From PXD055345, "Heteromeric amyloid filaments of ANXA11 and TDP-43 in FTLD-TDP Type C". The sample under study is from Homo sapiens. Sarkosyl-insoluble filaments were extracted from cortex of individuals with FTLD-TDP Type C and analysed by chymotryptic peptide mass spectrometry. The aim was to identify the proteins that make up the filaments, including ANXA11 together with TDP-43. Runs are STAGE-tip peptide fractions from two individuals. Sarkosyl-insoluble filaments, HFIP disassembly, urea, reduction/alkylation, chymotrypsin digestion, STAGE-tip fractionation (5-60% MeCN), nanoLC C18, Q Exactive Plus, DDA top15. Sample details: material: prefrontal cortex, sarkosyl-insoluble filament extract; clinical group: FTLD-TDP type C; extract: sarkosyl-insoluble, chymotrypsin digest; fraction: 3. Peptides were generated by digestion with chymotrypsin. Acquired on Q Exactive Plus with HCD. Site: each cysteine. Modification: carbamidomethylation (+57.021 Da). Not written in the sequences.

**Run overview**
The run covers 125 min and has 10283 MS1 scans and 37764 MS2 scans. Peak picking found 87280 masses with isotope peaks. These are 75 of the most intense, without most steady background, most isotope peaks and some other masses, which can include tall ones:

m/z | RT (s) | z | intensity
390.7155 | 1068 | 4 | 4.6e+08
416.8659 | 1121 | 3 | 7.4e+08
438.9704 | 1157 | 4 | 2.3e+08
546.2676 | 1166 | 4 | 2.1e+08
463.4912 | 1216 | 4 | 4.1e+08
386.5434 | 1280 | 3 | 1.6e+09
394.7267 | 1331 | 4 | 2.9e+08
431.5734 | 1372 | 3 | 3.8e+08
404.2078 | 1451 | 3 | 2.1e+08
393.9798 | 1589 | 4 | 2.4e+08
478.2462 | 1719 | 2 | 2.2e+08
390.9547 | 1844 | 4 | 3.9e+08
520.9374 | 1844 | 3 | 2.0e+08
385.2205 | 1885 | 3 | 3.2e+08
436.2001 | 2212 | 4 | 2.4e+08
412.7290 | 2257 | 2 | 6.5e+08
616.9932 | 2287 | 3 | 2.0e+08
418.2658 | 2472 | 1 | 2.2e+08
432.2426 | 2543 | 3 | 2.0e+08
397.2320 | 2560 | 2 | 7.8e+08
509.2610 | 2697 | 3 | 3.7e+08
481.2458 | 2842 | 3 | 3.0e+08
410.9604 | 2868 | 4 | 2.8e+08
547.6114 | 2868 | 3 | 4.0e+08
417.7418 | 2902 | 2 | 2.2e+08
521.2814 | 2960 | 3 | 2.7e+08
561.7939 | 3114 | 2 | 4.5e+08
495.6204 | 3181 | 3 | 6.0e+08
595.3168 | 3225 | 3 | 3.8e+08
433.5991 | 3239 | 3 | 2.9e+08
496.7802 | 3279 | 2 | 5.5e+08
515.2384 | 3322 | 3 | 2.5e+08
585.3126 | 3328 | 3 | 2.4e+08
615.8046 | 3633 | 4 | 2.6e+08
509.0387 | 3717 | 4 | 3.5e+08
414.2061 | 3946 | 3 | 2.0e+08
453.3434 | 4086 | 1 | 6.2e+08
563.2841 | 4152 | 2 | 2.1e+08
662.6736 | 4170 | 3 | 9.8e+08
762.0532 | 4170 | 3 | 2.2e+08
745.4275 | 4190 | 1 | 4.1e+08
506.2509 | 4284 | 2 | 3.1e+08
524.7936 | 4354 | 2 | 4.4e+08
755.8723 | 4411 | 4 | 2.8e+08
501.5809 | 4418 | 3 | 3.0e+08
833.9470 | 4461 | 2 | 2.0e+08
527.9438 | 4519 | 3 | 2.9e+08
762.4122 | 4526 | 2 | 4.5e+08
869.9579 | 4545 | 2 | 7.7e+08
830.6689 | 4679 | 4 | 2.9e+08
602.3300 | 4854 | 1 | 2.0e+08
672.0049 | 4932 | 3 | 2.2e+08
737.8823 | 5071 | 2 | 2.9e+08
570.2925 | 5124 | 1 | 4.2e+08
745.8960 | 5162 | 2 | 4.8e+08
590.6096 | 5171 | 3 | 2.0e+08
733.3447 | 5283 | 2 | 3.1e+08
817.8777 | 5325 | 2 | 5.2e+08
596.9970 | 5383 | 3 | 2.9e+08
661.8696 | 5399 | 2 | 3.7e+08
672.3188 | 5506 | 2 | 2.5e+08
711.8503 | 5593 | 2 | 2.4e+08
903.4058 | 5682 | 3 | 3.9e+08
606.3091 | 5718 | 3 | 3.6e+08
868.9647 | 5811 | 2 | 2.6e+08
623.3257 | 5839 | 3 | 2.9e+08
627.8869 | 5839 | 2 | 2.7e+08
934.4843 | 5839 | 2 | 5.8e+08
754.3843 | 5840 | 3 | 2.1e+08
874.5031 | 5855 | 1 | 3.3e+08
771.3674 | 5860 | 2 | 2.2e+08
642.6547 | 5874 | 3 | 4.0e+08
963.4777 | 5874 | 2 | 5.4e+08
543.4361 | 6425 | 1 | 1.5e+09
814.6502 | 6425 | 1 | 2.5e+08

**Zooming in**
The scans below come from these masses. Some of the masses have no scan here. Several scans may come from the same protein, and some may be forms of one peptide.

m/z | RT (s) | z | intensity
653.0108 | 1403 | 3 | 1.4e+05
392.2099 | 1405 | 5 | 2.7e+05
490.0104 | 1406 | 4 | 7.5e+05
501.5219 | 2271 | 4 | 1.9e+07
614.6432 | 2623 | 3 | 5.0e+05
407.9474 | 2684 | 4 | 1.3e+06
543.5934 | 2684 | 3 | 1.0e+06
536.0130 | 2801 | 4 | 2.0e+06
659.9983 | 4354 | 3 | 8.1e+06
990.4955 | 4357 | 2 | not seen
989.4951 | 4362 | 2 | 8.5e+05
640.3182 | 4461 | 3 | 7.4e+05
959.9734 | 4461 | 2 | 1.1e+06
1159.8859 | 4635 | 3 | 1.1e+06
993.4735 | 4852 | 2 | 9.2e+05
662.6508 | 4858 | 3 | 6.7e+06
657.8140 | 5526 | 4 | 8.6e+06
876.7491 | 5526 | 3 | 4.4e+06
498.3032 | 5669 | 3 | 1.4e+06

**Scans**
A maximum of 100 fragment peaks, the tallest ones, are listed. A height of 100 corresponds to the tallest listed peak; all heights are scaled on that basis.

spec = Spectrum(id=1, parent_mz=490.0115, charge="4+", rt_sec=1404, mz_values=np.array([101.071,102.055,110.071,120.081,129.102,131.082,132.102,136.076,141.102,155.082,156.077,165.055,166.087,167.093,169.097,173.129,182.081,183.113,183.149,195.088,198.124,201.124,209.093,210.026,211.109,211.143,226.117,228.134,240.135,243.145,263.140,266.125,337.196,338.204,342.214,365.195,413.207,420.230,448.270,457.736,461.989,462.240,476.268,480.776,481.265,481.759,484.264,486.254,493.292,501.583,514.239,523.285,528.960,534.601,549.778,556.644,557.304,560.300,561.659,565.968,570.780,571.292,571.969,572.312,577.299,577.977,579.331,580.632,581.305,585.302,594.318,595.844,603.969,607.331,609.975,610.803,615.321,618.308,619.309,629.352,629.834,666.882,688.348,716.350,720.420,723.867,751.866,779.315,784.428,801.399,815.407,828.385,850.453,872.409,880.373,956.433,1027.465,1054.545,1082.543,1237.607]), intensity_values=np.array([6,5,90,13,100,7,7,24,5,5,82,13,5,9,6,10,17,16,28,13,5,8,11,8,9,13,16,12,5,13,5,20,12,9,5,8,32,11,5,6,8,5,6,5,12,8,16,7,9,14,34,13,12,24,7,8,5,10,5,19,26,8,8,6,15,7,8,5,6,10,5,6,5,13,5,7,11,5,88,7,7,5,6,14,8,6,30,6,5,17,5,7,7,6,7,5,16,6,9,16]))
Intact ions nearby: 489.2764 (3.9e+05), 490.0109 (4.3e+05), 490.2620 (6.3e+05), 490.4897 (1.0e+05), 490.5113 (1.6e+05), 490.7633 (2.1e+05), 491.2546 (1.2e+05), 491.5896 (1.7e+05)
Best hit: INKVAGHPLAQNERCLH
Estimated confidence: 0.99
From: Sorting nexin-3 (SNX3, O60493)
Peak labels:
| m/z | ion |
|---|---|
| 156.077 | y1 |
| 828.385 | y6 |
| 956.433 | y7 |
| 1027.465 | y8 |
| 514.239 | y8^2 |
| 570.780 | y9^2 |
| 1237.607 | y10 |
| 619.309 | y10^2 |
| 413.207 | y10^3 |
| 716.350 | y12^2 |
| 751.866 | y13^2 |
| 501.583 | y13^3 |
| 801.399 | y14^2 |
| 534.601 | y14^3 |
| 577.299 | y15^3 |
| 615.321 | y16^3 |
| 228.134 | b2 |
| 720.420 | b7 |
| 610.803 | y10-NH3^2 |
| 211.109 | b2-NH3 |
| 167.093 | int(GH-CO) |
| 183.149 | int(PL-CO) |
| 195.088 | int(GH) |
| 211.143 | int(PL) |
| 243.145 | int(NK) |
| 266.125 | int(AGH) |
| 342.214 | int(NKV) |
| 365.195 | int(VAGH) |
| 101.071 | imm(Q) |
| 102.055 | imm(E) |
| 110.071 | imm(H) |

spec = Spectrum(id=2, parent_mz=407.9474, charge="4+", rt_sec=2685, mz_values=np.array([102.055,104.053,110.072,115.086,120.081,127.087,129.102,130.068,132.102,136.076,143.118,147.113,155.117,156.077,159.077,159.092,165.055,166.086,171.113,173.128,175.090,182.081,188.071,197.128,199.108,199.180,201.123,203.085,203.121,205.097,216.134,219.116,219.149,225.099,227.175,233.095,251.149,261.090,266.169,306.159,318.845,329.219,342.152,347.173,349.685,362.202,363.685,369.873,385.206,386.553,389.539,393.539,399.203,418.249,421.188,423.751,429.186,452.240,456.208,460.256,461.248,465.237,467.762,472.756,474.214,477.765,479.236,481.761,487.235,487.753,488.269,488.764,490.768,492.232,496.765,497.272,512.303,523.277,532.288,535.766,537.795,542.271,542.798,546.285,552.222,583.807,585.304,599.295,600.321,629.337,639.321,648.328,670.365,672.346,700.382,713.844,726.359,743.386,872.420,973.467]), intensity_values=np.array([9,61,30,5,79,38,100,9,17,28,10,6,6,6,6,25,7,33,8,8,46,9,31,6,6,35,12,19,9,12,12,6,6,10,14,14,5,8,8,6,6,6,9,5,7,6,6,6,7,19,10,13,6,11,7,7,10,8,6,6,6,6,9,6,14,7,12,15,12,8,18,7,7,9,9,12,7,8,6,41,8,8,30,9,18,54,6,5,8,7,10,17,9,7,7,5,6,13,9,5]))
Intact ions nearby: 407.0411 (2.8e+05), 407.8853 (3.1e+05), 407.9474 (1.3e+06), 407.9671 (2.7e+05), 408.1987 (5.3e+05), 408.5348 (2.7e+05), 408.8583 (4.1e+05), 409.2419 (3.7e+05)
Best hit: MAMEPDRKAAVSHW
Estimated confidence: 0.98
From: Catenin beta-1 (CTNNB1, P35222)
Peak labels:
| m/z | ion |
|---|---|
| 205.097 | y1 |
| 342.152 | y2 |
| 429.186 | y3 |
| 599.295 | y5 |
| 477.765 | y8^2 |
| 318.845 | y8^3 |
| 583.807 | y10^2 |
| 389.539 | y10^3 |
| 648.328 | y11^2 |
| 713.844 | y12^2 |
| 203.085 | b2 |
| 639.321 | y11-H2O^2 |
| 175.090 | a2 |
| 102.055 | imm(E) |
| 104.053 | imm(M) |
| 110.072 | imm(H) |
| 159.092 | imm(W) |

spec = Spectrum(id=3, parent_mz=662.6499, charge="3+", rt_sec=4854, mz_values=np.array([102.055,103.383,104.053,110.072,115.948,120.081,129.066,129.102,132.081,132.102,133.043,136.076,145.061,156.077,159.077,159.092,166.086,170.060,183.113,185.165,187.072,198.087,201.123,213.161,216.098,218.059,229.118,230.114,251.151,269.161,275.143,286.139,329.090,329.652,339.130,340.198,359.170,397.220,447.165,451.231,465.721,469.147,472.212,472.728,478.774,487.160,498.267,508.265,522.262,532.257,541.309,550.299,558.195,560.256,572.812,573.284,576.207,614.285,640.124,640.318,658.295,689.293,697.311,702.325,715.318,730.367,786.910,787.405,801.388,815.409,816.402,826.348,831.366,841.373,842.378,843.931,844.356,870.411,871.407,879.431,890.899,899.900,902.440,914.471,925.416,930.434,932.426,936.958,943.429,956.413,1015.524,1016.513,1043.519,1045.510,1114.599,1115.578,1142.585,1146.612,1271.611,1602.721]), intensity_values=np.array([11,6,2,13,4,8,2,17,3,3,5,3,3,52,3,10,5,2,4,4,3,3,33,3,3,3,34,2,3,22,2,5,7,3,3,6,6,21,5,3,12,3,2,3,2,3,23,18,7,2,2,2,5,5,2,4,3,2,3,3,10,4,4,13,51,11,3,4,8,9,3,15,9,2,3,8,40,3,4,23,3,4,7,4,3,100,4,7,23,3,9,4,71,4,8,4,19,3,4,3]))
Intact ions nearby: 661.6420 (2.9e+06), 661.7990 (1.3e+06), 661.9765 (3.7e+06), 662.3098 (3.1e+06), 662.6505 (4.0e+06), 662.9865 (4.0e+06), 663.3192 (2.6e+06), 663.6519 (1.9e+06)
Best hit: VEGVRMEEIVEGCTGALH
Estimated confidence: 0.99
From: Catenin beta-1 (CTNNB1, P35222)
Peak labels:
| m/z | ion |
|---|---|
| 156.077 | y1 |
| 269.161 | y2 |
| 340.198 | y3 |
| 397.220 | y4 |
| 498.267 | y5 |
| 658.295 | y6 |
| 329.652 | y6^2 |
| 715.318 | y7 |
| 844.356 | y8 |
| 943.429 | y9 |
| 229.118 | b2 |
| 286.139 | b3 |
| 541.309 | b5 |
| 801.388 | b7 |
| 930.434 | b8 |
| 465.721 | b8^2 |
| 1043.519 | b9 |
| 522.262 | b9^2 |
| 1142.585 | b10 |
| 251.151 | y2-H2O |
| 697.311 | y7-H2O |
| 826.348 | y8-H2O |
| 925.416 | y9-H2O |
| 870.411 | y16-H2O^2 |
| 201.123 | a2 |
| 902.440 | a8 |
| 1015.524 | a9 |
| 1114.599 | a10 |
| 129.066 | int(GA) |
| 159.077 | int(TG) |
| 185.165 | int(IV-CO) |
| 187.072 | int(EG) |
| 213.161 | int(IV) |
| 218.059 | int(GC) |
| 230.114 | int(TGA) |
| 102.055 | imm(E) |
| 104.053 | imm(M) |
| 110.072 | imm(H) |
| 133.043 | imm(C(cam)) |

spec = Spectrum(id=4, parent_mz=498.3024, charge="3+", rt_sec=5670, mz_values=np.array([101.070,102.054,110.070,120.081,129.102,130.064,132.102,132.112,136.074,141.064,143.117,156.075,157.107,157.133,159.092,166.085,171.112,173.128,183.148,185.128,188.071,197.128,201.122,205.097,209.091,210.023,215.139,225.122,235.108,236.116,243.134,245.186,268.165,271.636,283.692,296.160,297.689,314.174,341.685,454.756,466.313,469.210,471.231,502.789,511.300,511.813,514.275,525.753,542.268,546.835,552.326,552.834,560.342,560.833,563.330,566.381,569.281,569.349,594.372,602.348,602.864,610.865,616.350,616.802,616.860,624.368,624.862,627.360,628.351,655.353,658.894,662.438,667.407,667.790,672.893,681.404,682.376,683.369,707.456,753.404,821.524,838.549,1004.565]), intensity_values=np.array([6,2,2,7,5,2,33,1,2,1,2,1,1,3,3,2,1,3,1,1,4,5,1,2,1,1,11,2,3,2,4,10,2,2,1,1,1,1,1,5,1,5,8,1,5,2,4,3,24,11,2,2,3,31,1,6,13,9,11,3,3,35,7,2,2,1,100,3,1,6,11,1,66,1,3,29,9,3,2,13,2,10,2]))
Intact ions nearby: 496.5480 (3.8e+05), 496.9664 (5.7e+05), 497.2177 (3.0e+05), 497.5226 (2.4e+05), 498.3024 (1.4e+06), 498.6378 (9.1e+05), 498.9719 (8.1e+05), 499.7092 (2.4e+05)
Best hit: REQGAIPRLVQLL
Estimated confidence: 0.99
From: Catenin beta-1 (CTNNB1, P35222)
Peak labels:
| m/z | ion |
|---|---|
| 132.102 | y1 |
| 245.186 | y2 |
| 838.549 | y7 |
| 471.231 | b4 |
| 236.116 | b4^2 |
| 542.268 | b5 |
| 271.636 | b5^2 |
| 655.353 | b6 |
| 454.756 | b8^2 |
| 511.300 | b9^2 |
| 560.833 | b10^2 |
| 624.862 | b11^2 |
| 681.404 | b12^2 |
| 821.524 | y7-NH3 |
| 1004.565 | b9-NH3 |
| 502.789 | b9-NH3^2 |
| 616.350 | b11-NH3^2 |
| 672.893 | b12-NH3^2 |
| 514.275 | a5 |
| 627.360 | a6 |
| 157.133 | int(AI-CO) |
| 185.128 | int(AI) |
| 466.313 | int(PRLV) |
| 594.372 | int(PRLVQ) |
| 707.456 | int(PRLVQL) |
| 101.070 | imm(Q) |
| 102.054 | imm(E) |

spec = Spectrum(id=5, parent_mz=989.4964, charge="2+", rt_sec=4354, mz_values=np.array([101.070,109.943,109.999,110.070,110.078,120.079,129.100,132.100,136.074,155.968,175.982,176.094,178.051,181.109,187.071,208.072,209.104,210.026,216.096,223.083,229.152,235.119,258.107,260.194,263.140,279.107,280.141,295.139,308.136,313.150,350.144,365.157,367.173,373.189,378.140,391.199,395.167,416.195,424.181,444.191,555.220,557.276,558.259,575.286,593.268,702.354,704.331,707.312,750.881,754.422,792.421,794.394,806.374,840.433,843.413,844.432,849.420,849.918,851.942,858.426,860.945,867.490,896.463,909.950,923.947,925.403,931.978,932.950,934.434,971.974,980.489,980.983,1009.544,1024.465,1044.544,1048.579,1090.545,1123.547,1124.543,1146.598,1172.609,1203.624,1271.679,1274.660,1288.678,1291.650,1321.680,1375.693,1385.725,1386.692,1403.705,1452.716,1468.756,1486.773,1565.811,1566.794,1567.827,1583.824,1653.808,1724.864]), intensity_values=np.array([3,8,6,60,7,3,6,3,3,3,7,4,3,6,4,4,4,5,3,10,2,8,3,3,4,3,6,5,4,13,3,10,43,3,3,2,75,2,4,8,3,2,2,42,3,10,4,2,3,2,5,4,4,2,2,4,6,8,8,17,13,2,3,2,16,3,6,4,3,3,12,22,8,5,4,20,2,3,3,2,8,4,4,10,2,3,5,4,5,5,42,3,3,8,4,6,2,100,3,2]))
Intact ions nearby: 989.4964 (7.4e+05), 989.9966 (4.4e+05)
Best hit: DAAHPTNVQRLAEPSQML
Estimated confidence: 0.99
From: Catenin beta-1 (CTNNB1, P35222)
Peak labels:
| m/z | ion |
|---|---|
| 132.100 | y1 |
| 263.140 | y2 |
| 391.199 | y3 |
| 575.286 | y5 |
| 704.331 | y6 |
| 1044.544 | y9 |
| 1172.609 | y10 |
| 1271.679 | y11 |
| 1385.725 | y12 |
| 1486.773 | y13 |
| 1583.824 | y14 |
| 792.421 | y14^2 |
| 860.945 | y15^2 |
| 896.463 | y16^2 |
| 931.978 | y17^2 |
| 187.071 | b2 |
| 258.107 | b3 |
| 395.167 | b4 |
| 593.268 | b6 |
| 707.312 | b7 |
| 806.374 | b8 |
| 934.434 | b9 |
| 1090.545 | b10 |
| 1203.624 | b11 |
| 1274.660 | b12 |
| 1403.705 | b13 |
| 702.354 | b13^2 |
| 750.881 | b14^2 |
| 794.394 | b15^2 |
| 858.426 | b16^2 |
| 923.947 | b17^2 |
| 373.189 | y3-H2O |
| 557.276 | y5-H2O |
| 558.259 | y5-NH3 |
| 1468.756 | y13-H2O |
| 1565.811 | y14-H2O |
| 1566.794 | y14-NH3 |
| 851.942 | y15-H2O^2 |
| 1386.692 | b13-NH3 |
| 849.420 | b16-H2O^2 |
| 849.918 | b16-NH3^2 |
| 367.173 | a4 |
| 980.489 | precursor-H2O^2 |
| 980.983 | precursor-NH3^2 |
| 181.109 | int(AH-CO) |
| 209.104 | int(AH) |
| 216.096 | int(TN) |
| 235.119 | int(HP) |
| 280.141 | int(AAH) |
| 295.139 | int(PTN-H2O) |
| 313.150 | int(PTN) |
| 444.191 | int(PSQM) |
| 101.070 | imm(Q) |
| 110.070 | imm(H) |

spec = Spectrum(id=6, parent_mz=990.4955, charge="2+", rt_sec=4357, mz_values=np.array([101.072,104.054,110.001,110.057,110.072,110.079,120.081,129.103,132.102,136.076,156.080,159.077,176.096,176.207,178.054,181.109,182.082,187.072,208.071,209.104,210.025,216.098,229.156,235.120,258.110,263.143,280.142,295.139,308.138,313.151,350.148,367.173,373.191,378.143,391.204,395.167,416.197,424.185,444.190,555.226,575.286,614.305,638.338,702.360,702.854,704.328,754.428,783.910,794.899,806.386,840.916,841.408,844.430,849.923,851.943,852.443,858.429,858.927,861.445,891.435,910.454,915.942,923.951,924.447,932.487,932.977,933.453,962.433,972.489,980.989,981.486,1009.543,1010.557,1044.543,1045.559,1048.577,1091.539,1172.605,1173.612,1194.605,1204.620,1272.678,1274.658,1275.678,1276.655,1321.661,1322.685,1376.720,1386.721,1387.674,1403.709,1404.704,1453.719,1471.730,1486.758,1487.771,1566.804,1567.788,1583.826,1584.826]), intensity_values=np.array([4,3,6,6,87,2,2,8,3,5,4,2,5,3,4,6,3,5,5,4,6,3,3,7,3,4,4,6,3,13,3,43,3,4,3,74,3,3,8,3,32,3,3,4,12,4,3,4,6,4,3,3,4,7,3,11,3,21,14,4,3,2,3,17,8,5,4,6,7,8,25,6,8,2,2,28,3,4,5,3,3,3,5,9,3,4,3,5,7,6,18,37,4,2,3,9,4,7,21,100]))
Best hit: DAAHPTNVQ[+0.9840]RLAEPSQML with an M+1 precursor
Estimated confidence: 0.85
From: Catenin beta-1 (CTNNB1, P35222)
Peak labels:
| m/z | ion |
|---|---|
| 132.102 | y1 |
| 263.143 | y2 |
| 391.204 | y3 |
| 575.286 | y5 |
| 704.328 | y6 |
| 1044.543 | y9 |
| 1173.612 | y10 |
| 1272.678 | y11 |
| 1386.721 | y12 |
| 1487.771 | y13 |
| 1584.826 | y14 |
| 861.445 | y15^2 |
| 932.487 | y17^2 |
| 187.072 | b2 |
| 258.110 | b3 |
| 395.167 | b4 |
| 806.386 | b8 |
| 1091.539 | b10 |
| 1204.620 | b11 |
| 1275.678 | b12 |
| 638.338 | b12^2 |
| 1404.704 | b13 |
| 702.854 | b13^2 |
| 794.899 | b15^2 |
| 858.927 | b16^2 |
| 924.447 | b17^2 |
| 373.191 | y3-H2O |
| 1566.804 | y14-H2O |
| 1567.788 | y14-NH3 |
| 783.910 | y14-H2O^2 |
| 852.443 | y15-H2O^2 |
| 1387.674 | b13-NH3 |
| 849.923 | b16-H2O^2 |
| 915.942 | b17-NH3^2 |
| 159.077 | a2 |
| 980.989 | precursor-H2O^2 |
| 981.486 | precursor-NH3^2 |
| 181.109 | int(AH-CO) |
| 209.104 | int(AH) |
| 216.098 | int(TN) |
| 235.120 | int(HP) |
| 280.142 | int(AAH) |
| 101.072 | imm(Q) |
| 104.054 | imm(M) |
| 110.072 | imm(H) |

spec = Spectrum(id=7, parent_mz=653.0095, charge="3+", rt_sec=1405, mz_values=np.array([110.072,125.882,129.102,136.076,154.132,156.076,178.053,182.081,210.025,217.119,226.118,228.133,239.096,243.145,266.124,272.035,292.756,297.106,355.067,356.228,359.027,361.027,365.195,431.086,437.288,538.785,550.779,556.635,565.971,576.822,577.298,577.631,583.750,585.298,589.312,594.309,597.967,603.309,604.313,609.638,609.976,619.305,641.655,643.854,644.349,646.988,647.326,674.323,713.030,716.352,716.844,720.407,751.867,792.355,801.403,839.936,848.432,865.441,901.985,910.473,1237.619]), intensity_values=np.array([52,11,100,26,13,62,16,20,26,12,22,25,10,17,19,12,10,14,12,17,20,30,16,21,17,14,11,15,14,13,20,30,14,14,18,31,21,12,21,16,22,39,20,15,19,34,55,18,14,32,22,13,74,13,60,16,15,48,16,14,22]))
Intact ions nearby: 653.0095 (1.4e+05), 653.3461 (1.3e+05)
Same neutral mass as scan 1, in a different charge state and at about the same time. The peaks in common include scan 1's b7, y1, y10, y10^2, y12^2, y13^2, y14^2 and y15^3.
Best hit: INKVAGHPLAQNERCLH
Estimated confidence: 0.90
From: Sorting nexin-3 (SNX3, O60493)
Peak labels:
| m/z | ion |
|---|---|
| 156.076 | y1 |
| 585.298 | y4 |
| 1237.619 | y10 |
| 619.305 | y10^2 |
| 716.352 | y12^2 |
| 751.867 | y13^2 |
| 801.403 | y14^2 |
| 865.441 | y15^2 |
| 577.298 | y15^3 |
| 228.133 | b2 |
| 356.228 | b3 |
| 720.407 | b7 |
| 437.288 | b4-H2O |
| 647.326 | precursor-NH3^3 |
| 266.124 | int(AGH) |
| 110.072 | imm(H) |
| 577.631 | y15^3 isotope |

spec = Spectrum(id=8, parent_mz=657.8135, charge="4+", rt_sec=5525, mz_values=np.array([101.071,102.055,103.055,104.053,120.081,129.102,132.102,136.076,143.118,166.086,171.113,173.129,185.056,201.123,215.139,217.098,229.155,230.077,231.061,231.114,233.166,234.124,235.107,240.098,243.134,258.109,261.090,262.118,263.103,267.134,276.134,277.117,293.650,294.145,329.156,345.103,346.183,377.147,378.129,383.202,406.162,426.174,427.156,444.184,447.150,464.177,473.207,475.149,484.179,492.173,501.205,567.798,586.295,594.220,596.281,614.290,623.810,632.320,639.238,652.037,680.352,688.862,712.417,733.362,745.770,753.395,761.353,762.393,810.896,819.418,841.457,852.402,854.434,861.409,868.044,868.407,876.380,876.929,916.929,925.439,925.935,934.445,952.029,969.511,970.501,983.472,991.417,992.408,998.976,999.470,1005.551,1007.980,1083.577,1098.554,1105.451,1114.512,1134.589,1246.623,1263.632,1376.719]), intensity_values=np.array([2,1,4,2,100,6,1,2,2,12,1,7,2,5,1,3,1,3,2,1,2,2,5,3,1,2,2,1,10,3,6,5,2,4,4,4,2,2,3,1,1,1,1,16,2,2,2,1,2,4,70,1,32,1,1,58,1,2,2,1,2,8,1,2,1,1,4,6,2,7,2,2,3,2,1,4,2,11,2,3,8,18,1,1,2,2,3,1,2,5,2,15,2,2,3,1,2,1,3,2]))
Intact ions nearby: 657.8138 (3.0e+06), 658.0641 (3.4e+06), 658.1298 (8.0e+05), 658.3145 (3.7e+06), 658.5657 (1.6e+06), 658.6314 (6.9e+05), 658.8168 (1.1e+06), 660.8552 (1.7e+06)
Best hit: RGDDGIFDDNFIEERKQGLEQF
Estimated confidence: 0.99
From: Sorting nexin-3 (SNX3, O60493)
Peak labels:
| m/z | ion |
|---|---|
| 166.086 | y1 |
| 294.145 | y2 |
| 1005.551 | y8 |
| 1134.589 | y9 |
| 567.798 | y9^2 |
| 1263.632 | y10 |
| 632.320 | y10^2 |
| 1376.719 | y11 |
| 688.862 | y11^2 |
| 762.393 | y12^2 |
| 819.418 | y13^2 |
| 876.929 | y14^2 |
| 934.445 | y15^2 |
| 1007.980 | y16^2 |
| 329.156 | b3 |
| 444.184 | b4 |
| 501.205 | b5 |
| 614.290 | b6 |
| 761.353 | b7 |
| 876.380 | b8 |
| 991.417 | b9 |
| 1105.451 | b10 |
| 276.134 | y2-H2O |
| 277.117 | y2-NH3 |
| 406.162 | y3-NH3 |
| 623.810 | y10-NH3^2 |
| 680.352 | y11-NH3^2 |
| 753.395 | y12-H2O^2 |
| 925.439 | y15-H2O^2 |
| 925.935 | y15-NH3^2 |
| 998.976 | y16-H2O^2 |
| 999.470 | y16-NH3^2 |
| 426.174 | b4-H2O |
| 427.156 | b4-NH3 |
| 484.179 | b5-NH3 |
| 596.281 | b6-H2O |
| 473.207 | a5 |
| 586.295 | a6 |
| 733.362 | a7 |
| 143.118 | int(GI-CO) |
| 171.113 | int(GI) |
| 215.139 | int(IE-CO) |
| 230.077 | int(DN) |
| 231.061 | int(DD) |
| 234.124 | int(NF-CO) |
| 235.107 | int(FD-CO) |
| 240.098 | int(EQ-H2O) |
| 243.134 | int(IE) |
| 258.109 | int(EQ) |
| 262.118 | int(NF) |
| 263.103 | int(FD) |
| 345.103 | int(DDN) |
| 377.147 | int(DNF) |
| 378.129 | int(FDD) |
| 492.173 | int(FDDN) |
| 101.071 | imm(Q) |
| 102.055 | imm(E) |
| 120.081 | imm(F) |

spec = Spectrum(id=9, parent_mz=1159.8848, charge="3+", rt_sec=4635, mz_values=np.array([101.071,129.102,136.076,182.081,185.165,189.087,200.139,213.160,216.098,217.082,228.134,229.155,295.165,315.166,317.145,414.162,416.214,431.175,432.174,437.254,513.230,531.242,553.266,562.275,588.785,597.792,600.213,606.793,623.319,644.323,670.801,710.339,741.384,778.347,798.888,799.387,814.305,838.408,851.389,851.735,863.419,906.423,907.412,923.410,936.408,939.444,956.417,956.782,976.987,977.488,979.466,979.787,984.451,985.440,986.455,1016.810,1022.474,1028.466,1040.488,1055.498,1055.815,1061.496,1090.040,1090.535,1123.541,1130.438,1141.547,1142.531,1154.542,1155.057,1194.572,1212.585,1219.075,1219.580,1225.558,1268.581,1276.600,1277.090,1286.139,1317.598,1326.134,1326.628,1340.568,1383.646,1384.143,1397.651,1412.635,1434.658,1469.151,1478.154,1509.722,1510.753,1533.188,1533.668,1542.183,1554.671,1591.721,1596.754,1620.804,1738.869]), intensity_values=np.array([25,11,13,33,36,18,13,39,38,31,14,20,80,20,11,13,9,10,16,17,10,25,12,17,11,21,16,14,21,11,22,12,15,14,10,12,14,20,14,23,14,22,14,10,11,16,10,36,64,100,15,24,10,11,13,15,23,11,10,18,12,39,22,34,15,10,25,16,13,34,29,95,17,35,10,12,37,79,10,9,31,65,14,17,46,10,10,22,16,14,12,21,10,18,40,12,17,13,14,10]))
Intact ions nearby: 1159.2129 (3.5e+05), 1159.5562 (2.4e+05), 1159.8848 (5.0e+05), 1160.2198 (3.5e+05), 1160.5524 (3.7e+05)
Best hit: LDSGIHSGATTTAPSLSGKGNPEEEDVDTSQVLY with an M+2 precursor
Estimated confidence: 0.85
Other contenders: LDSGIHSGATTTAPSLSGKGN[+0.9840]PEEEDVDTSQVLY with an M+1 precursor - 0.15
The 1 Da shift has two readings: isotope or deamidation.
From: Catenin beta-1 (CTNNB1, P35222)
Peak labels for the leading candidate:
| m/z | ion |
|---|---|
| 182.081 | y1 |
| 295.165 | y2 |
| 623.319 | b6 |
| 710.339 | b7 |
| 838.408 | b9 |
| 939.444 | b10 |
| 1040.488 | b11 |
| 1141.547 | b12 |
| 1212.585 | b13 |
| 606.793 | b13^2 |
| 798.888 | b17^2 |
| 976.987 | b21^2 |
| 1090.040 | b23^2 |
| 1154.542 | b24^2 |
| 1219.075 | b25^2 |
| 1276.600 | b26^2 |
| 1326.134 | b27^2 |
| 1383.646 | b28^2 |
| 1022.474 | b11-H2O |
| 1123.541 | b12-H2O |
| 562.275 | b12-H2O^2 |
| 1194.572 | b13-H2O |
| 597.792 | b13-H2O^2 |
| 1317.598 | b27-NH3^2 |
| 1469.151 | b30-NH3^2 |
| 1533.188 | b31-NH3^2 |
| 216.098 | int(SGA) |
| 315.166 | int(SQV) |
| 317.145 | int(TSQ) |
| 416.214 | int(TSQV) |
| 431.175 | int(DVDT) |
| 432.174 | int(DTSQ) |
| 600.213 | int(PEEED) |
| 101.071 | imm(Q) |
| 136.076 | imm(Y) |
| 799.387 | b17^2 isotope |
| 977.488 | b21^2 isotope |
| 1090.535 | b23^2 isotope |
| 1219.580 | b25^2 isotope |
| 1277.090 | b26^2 isotope |
| 1326.628 | b27^2 isotope |
| 1384.143 | b28^2 isotope |

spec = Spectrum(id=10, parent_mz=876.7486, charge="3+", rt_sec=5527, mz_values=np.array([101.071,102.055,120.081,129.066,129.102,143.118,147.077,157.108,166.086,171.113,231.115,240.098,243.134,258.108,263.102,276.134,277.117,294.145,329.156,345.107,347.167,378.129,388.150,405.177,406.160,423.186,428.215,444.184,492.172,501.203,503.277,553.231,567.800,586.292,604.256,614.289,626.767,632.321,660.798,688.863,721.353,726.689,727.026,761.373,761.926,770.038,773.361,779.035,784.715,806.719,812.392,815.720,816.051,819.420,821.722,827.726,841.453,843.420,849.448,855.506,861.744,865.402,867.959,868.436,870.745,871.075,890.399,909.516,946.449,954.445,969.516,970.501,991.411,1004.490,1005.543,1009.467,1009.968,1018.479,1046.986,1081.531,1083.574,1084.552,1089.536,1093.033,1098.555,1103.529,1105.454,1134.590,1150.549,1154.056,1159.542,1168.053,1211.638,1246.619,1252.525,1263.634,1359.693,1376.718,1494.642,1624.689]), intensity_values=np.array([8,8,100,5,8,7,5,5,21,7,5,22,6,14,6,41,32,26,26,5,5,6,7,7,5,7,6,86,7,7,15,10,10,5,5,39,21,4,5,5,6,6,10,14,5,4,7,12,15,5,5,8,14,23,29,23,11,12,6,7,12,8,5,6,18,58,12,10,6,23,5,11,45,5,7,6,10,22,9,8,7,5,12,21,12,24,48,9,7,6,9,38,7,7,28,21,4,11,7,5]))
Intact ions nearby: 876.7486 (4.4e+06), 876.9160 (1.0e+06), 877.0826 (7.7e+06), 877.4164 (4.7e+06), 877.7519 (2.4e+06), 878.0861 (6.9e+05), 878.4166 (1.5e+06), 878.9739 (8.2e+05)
Same neutral mass as scan 8, at another charge and at about the same time. Shared peaks include that scan's y8, y9, y9^2, y10, y10^2, y11, y11^2 and y13^2.
Best hit: RGDDGIFDDNFIEERKQGLEQF
Estimated confidence: 0.99
From: Sorting nexin-3 (SNX3, O60493)
Peak labels:
| m/z | ion |
|---|---|
| 166.086 | y1 |
| 294.145 | y2 |
| 423.186 | y3 |
| 721.353 | y6 |
| 849.448 | y7 |
| 1005.543 | y8 |
| 503.277 | y8^2 |
| 1134.590 | y9 |
| 567.800 | y9^2 |
| 1263.634 | y10 |
| 632.321 | y10^2 |
| 1376.718 | y11 |
| 688.863 | y11^2 |
| 819.420 | y13^2 |
| 1093.033 | y18^2 |
| 1150.549 | y19^2 |
| 329.156 | b3 |
| 444.184 | b4 |
| 501.203 | b5 |
| 614.289 | b6 |
| 991.411 | b9 |
| 1105.454 | b10 |
| 553.231 | b10^2 |
| 1252.525 | b11 |
| 626.767 | b11^2 |
| 1494.642 | b13 |
| 890.399 | b15^2 |
| 954.445 | b16^2 |
| 1018.479 | b17^2 |
| 1046.986 | b18^2 |
| 1103.529 | b19^2 |
| 1168.053 | b20^2 |
| 276.134 | y2-H2O |
| 277.117 | y2-NH3 |
| 405.177 | y3-H2O |
| 406.160 | y3-NH3 |
| 1359.693 | y11-NH3 |
| 1009.467 | b17-H2O^2 |
| 1009.968 | b17-NH3^2 |
| 1159.542 | b20-NH3^2 |
| 586.292 | a6 |
| 870.745 | precursor-H2O^3 |
| 871.075 | precursor-NH3^3 |
| 143.118 | int(GI-CO) |
| 171.113 | int(GI) |
| 240.098 | int(EQ-H2O) |
| 243.134 | int(IE) |
| 258.108 | int(EQ) |
| 263.102 | int(FD) |
| 345.107 | int(DDN) |
| 378.129 | int(FDD) |
| 428.215 | int(QGLE) |
| 492.172 | int(FDDN) |
| 101.071 | imm(Q) |
| 102.055 | imm(E) |
| 120.081 | imm(F) |

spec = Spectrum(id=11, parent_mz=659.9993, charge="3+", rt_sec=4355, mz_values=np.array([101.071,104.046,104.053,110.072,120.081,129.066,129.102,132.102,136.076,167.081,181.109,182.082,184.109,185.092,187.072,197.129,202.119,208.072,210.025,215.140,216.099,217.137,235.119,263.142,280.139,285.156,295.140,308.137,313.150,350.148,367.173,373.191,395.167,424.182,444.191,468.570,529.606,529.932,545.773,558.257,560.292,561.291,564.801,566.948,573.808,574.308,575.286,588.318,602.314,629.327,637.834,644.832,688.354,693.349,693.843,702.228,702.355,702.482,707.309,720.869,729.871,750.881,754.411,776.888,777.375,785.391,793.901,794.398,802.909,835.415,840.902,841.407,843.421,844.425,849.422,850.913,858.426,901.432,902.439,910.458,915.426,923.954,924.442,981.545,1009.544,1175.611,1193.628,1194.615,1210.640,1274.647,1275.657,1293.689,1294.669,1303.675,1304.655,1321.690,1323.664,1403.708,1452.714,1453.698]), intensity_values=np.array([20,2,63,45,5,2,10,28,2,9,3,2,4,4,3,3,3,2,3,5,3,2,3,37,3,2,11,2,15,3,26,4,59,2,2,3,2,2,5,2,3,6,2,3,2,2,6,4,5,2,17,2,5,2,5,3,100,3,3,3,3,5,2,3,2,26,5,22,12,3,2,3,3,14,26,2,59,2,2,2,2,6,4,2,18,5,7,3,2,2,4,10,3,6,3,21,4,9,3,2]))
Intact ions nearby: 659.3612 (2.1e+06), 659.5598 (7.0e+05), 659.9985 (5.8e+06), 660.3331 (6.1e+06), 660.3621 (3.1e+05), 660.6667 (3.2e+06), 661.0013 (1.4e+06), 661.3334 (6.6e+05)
Same neutral mass as scan 5, in a different charge state and at about the same time. Shared peaks include scan 5's b13^2, b14^2, b15^2, b16^2, b17^2, y1, y2 and y5.
Best hit: DAAHPTNVQRLAEPSQML
Estimated confidence: 0.99
From: Catenin beta-1 (CTNNB1, P35222)
Peak labels:
| m/z | ion |
|---|---|
| 132.102 | y1 |
| 263.142 | y2 |
| 575.286 | y5 |
| 187.072 | b2 |
| 395.167 | b4 |
| 707.309 | b7 |
| 545.773 | b10^2 |
| 602.314 | b11^2 |
| 637.834 | b12^2 |
| 1403.708 | b13 |
| 702.355 | b13^2 |
| 750.881 | b14^2 |
| 794.398 | b15^2 |
| 858.426 | b16^2 |
| 923.954 | b17^2 |
| 373.191 | y3-H2O |
| 558.257 | y5-NH3 |
| 629.327 | b12-NH3^2 |
| 693.349 | b13-H2O^2 |
| 693.843 | b13-NH3^2 |
| 785.391 | b15-H2O^2 |
| 849.422 | b16-H2O^2 |
| 915.426 | b17-NH3^2 |
| 367.173 | a4 |
| 167.081 | int(PS-H2O) |
| 185.092 | int(PS) |
| 216.099 | int(TN) |
| 235.119 | int(HP) |
| 280.139 | int(AAH) |
| 295.140 | int(PTN-H2O) |
| 313.150 | int(PTN) |
| 444.191 | int(PSQM) |
| 101.071 | imm(Q) |
| 104.053 | imm(M) |
| 110.072 | imm(H) |

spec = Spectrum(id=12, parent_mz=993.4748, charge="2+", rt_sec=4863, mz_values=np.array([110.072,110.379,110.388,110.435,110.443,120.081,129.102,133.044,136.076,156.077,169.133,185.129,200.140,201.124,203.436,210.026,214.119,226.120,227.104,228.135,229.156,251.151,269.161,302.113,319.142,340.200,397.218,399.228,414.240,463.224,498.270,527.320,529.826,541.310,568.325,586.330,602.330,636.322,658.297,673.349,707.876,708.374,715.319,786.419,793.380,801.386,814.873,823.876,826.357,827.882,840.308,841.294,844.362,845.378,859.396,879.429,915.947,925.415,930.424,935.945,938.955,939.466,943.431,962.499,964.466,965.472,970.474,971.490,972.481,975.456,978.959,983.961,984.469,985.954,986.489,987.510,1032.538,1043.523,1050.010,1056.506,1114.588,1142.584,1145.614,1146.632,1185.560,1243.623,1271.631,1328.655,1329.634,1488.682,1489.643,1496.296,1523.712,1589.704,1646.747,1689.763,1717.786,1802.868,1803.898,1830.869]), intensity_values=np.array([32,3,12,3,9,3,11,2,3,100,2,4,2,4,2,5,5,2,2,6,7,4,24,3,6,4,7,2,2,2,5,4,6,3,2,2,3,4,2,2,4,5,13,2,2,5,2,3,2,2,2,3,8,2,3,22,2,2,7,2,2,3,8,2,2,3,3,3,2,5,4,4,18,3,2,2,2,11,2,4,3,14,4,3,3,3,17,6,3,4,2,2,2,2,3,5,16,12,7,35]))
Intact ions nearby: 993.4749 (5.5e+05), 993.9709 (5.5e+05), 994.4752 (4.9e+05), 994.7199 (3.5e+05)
Same neutral mass as scan 3, in a different charge state and at about the same time. Recurring here: scan 3's y2, y3, y4, y5, y6, y7, y8 and y9.
Best hit: VEGVRMEEIVEGCTGALH
Estimated confidence: 0.99
From: Catenin beta-1 (CTNNB1, P35222)
Peak labels:
| m/z | ion |
|---|---|
| 156.077 | y1 |
| 269.161 | y2 |
| 340.200 | y3 |
| 397.218 | y4 |
| 498.270 | y5 |
| 658.297 | y6 |
| 715.319 | y7 |
| 844.362 | y8 |
| 943.431 | y9 |
| 1056.506 | y10 |
| 1185.560 | y11 |
| 879.429 | y16^2 |
| 541.310 | b5 |
| 801.386 | b7 |
| 930.424 | b8 |
| 1043.523 | b9 |
| 1142.584 | b10 |
| 1271.631 | b11 |
| 636.322 | b11^2 |
| 1328.655 | b12 |
| 1488.682 | b13 |
| 1646.747 | b15 |
| 823.876 | b15^2 |
| 1717.786 | b16 |
| 859.396 | b16^2 |
| 1830.869 | b17 |
| 915.947 | b17^2 |
| 251.151 | y2-H2O |
| 826.357 | y8-H2O |
| 925.415 | y9-H2O |
| 814.873 | b15-H2O^2 |
| 201.124 | a2 |
| 1114.588 | a10 |
| 1802.868 | a17 |
| 984.469 | precursor-H2O^2 |
| 185.129 | int(AL) |
| 110.072 | imm(H) |
| 133.044 | imm(C(cam)) |

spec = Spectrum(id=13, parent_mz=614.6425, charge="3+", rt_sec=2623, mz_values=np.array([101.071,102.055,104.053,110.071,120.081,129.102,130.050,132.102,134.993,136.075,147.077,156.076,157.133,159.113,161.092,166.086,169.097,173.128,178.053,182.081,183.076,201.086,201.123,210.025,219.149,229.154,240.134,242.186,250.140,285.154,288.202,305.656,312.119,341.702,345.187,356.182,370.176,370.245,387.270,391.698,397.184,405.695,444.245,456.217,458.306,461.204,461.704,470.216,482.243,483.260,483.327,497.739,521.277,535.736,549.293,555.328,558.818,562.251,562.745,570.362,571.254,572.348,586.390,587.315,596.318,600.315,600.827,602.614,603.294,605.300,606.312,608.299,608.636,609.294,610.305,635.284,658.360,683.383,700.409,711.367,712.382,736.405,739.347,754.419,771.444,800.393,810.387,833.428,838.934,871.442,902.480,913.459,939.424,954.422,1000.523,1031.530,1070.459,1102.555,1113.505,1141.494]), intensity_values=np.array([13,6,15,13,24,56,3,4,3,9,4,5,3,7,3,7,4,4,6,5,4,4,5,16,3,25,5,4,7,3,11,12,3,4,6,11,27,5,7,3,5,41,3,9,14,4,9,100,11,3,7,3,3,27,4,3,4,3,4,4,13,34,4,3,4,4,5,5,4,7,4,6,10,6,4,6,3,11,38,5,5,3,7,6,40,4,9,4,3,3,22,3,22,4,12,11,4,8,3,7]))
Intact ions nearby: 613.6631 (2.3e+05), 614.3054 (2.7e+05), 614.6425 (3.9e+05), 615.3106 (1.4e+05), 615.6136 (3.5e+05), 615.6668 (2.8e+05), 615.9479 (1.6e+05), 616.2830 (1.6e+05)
Best hit: TSRHQEAEMAQNAVRL with an M+1 precursor
Estimated confidence: 0.99
From: Catenin beta-1 (CTNNB1, P35222)
Peak labels:
| m/z | ion |
|---|---|
| 132.102 | y1 |
| 288.202 | y2 |
| 387.270 | y3 |
| 458.306 | y4 |
| 572.348 | y5 |
| 700.409 | y6 |
| 771.444 | y7 |
| 902.480 | y8 |
| 1031.530 | y9 |
| 1102.555 | y10 |
| 345.187 | b3 |
| 482.243 | b4 |
| 610.305 | b5 |
| 305.656 | b5^2 |
| 739.347 | b6 |
| 370.176 | b6^2 |
| 810.387 | b7 |
| 405.695 | b7^2 |
| 939.424 | b8 |
| 470.216 | b8^2 |
| 1070.459 | b9 |
| 535.736 | b9^2 |
| 1141.494 | b10 |
| 571.254 | b10^2 |
| 635.284 | b11^2 |
| 370.245 | y3-NH3 |
| 555.328 | y5-NH3 |
| 683.383 | y6-NH3 |
| 754.419 | y7-NH3 |
| 397.184 | b7-NH3^2 |
| 461.704 | b8-NH3^2 |
| 562.251 | b10-H2O^2 |
| 562.745 | b10-NH3^2 |
| 161.092 | a2 |
| 1113.505 | a10 |
| 608.299 | precursor-H2O^3 |
| 608.636 | precursor-NH3^3 |
| 183.076 | int(EA-H2O) |
| 201.086 | int(EA) |
| 285.154 | int(NAV) |
| 101.071 | imm(Q) |
| 102.055 | imm(E) |
| 104.053 | imm(M) |
| 110.071 | imm(H) |

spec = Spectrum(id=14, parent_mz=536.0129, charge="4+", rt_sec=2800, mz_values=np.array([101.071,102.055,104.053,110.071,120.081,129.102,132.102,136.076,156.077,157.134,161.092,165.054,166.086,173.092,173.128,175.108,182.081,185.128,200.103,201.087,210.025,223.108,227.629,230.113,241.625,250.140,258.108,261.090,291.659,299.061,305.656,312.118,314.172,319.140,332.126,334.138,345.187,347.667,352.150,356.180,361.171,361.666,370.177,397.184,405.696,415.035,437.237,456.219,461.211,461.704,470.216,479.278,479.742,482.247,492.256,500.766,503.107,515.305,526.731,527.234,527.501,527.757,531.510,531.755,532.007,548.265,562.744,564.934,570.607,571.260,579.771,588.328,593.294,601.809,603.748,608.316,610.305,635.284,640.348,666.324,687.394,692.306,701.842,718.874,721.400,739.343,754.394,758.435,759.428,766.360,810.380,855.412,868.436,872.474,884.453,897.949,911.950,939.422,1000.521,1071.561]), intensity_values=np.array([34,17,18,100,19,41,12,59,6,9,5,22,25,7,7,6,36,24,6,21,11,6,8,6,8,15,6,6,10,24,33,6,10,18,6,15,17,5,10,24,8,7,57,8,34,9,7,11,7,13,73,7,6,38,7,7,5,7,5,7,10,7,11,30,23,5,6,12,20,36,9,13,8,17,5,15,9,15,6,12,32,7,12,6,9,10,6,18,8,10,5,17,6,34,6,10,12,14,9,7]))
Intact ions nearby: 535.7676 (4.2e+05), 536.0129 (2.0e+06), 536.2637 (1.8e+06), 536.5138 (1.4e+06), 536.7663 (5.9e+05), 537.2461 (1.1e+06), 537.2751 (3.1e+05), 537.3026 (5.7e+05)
Best hit: TSRHQEAEMAQNAVRLHY
Estimated confidence: 0.99
From: Catenin beta-1 (CTNNB1, P35222)
Peak labels:
| m/z | ion |
|---|---|
| 182.081 | y1 |
| 319.140 | y2 |
| 588.328 | y4 |
| 687.394 | y5 |
| 758.435 | y6 |
| 872.474 | y7 |
| 1000.521 | y8 |
| 500.766 | y8^2 |
| 1071.561 | y9 |
| 601.809 | y10^2 |
| 666.324 | y11^2 |
| 701.842 | y12^2 |
| 766.360 | y13^2 |
| 345.187 | b3 |
| 482.247 | b4 |
| 241.625 | b4^2 |
| 610.305 | b5 |
| 305.656 | b5^2 |
| 739.343 | b6 |
| 370.177 | b6^2 |
| 810.380 | b7 |
| 405.696 | b7^2 |
| 939.422 | b8 |
| 470.216 | b8^2 |
| 571.260 | b10^2 |
| 635.284 | b11^2 |
| 692.306 | b12^2 |
| 855.412 | b15^2 |
| 570.607 | b15^3 |
| 911.950 | b16^2 |
| 608.316 | b16^3 |
| 492.256 | y8-NH3^2 |
| 593.294 | y10-NH3^2 |
| 361.171 | b6-H2O^2 |
| 361.666 | b6-NH3^2 |
| 397.184 | b7-NH3^2 |
| 461.211 | b8-H2O^2 |
| 461.704 | b8-NH3^2 |
| 526.731 | b9-H2O^2 |
| 527.234 | b9-NH3^2 |
| 562.744 | b10-NH3^2 |
| 161.092 | a2 |
| 531.510 | precursor-H2O^4 |
| 531.755 | precursor-NH3^4 |
| 173.092 | int(EA-CO) |
| 200.103 | int(AQ) |
| 201.087 | int(EA) |
| 230.113 | int(QE-CO) |
| 258.108 | int(QE) |
| 261.090 | int(EM) |
| 332.126 | int(AEM) |
| 101.071 | imm(Q) |
| 102.055 | imm(E) |
| 104.053 | imm(M) |
| 110.071 | imm(H) |
| 136.076 | imm(Y) |
| 532.007 | precursor-NH3^4 isotope |

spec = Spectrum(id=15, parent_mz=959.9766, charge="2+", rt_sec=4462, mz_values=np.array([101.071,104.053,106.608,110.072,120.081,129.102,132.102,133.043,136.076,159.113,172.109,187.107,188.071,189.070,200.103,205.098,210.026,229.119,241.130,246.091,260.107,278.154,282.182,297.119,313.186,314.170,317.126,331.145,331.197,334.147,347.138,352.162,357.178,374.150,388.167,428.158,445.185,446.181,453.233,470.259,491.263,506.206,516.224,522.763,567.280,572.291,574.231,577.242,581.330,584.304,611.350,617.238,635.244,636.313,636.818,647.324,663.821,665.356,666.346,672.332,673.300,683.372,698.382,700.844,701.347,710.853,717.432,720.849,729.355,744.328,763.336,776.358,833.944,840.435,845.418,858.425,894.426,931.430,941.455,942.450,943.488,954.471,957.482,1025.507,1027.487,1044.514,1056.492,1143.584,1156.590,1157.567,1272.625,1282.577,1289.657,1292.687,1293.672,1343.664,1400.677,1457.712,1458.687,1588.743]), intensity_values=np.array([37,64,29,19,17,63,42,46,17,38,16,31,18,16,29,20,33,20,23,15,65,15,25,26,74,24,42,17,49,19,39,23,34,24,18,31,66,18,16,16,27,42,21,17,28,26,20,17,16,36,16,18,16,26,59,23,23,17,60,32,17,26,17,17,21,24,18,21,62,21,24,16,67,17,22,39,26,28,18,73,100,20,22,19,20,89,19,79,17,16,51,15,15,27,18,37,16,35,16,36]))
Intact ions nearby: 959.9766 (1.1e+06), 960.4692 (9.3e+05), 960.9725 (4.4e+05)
Best hit: SVCSSNKPAIVEAGGMQAL
Estimated confidence: 0.99
From: Catenin beta-1 (CTNNB1, P35222)
Peak labels:
| m/z | ion |
|---|---|
| 132.102 | y1 |
| 331.197 | y3 |
| 647.324 | y7 |
| 776.358 | y8 |
| 1156.590 | y12 |
| 187.107 | b2 |
| 347.138 | b3 |
| 635.244 | b6 |
| 763.336 | b7 |
| 931.430 | b9 |
| 1044.514 | b10 |
| 522.763 | b10^2 |
| 1143.584 | b11 |
| 572.291 | b11^2 |
| 1272.625 | b12 |
| 636.818 | b12^2 |
| 1343.664 | b13 |
| 672.332 | b13^2 |
| 1400.677 | b14 |
| 700.844 | b14^2 |
| 1457.712 | b15 |
| 729.355 | b15^2 |
| 1588.743 | b16 |
| 894.426 | b18^2 |
| 313.186 | y3-H2O |
| 314.170 | y3-NH3 |
| 617.238 | b6-H2O |
| 1027.487 | b10-NH3 |
| 663.821 | b13-NH3^2 |
| 720.849 | b15-NH3^2 |
| 159.113 | a2 |
| 246.091 | int(GGM) |
| 282.182 | int(PAI) |
| 317.126 | int(GMQ) |
| 331.145 | int(MQA) |
| 357.178 | int(VEAG) |
| 374.150 | int(GGMQ) |
| 388.167 | int(GMQA) |
| 581.330 | int(PAIVEA) |
| 101.071 | imm(Q) |
| 104.053 | imm(M) |
| 133.043 | imm(C(cam)) |
| 701.347 | b14^2 isotope |

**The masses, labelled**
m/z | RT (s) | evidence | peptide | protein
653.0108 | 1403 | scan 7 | INKVAGHPLAQNERCLH | SNX3
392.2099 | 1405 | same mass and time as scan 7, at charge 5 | INKVAGHPLAQNERCLH | SNX3
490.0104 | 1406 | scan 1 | INKVAGHPLAQNERCLH | SNX3
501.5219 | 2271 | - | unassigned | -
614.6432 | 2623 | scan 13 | TSRHQEAEMAQNAVRL with an M+1 precursor | CTNNB1
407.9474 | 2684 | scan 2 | MAMEPDRKAAVSHW | CTNNB1
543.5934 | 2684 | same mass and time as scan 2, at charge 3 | MAMEPDRKAAVSHW | CTNNB1
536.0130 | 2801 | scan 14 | TSRHQEAEMAQNAVRLHY | CTNNB1
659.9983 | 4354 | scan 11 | DAAHPTNVQRLAEPSQML | CTNNB1
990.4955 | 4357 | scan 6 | DAAHPTNVQ[+0.9840]RLAEPSQML with an M+1 precursor | CTNNB1
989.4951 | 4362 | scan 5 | DAAHPTNVQRLAEPSQML | CTNNB1
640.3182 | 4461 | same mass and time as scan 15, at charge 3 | SVCSSNKPAIVEAGGMQAL | CTNNB1
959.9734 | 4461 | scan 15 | SVCSSNKPAIVEAGGMQAL | CTNNB1
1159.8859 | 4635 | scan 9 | LDSGIHSGATTTAPSLSGKGNPEEEDVDTSQVLY with an M+2 precursor | CTNNB1
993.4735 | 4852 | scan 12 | VEGVRMEEIVEGCTGALH | CTNNB1
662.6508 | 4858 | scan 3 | VEGVRMEEIVEGCTGALH | CTNNB1
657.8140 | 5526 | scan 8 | RGDDGIFDDNFIEERKQGLEQF | SNX3
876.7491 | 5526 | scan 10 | RGDDGIFDDNFIEERKQGLEQF | SNX3
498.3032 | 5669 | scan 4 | REQGAIPRLVQLL | CTNNB1

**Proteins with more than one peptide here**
- Scans 1, 7, 8 and 10: 2 peptides of Sorting nexin-3 (SNX3, O60493). These scans cover residues 104-142 of its 162 residues.
- Scans 2, 3, 4, 5, 6, 9, 11, 12, 13, 14 and 15: 8 peptides of Catenin beta-1 (CTNNB1, P35222). These scans cover residues 12-25, 31-64, 115-132, 348-366, 472-489, 528-540 and 561-578 of its 781 residues.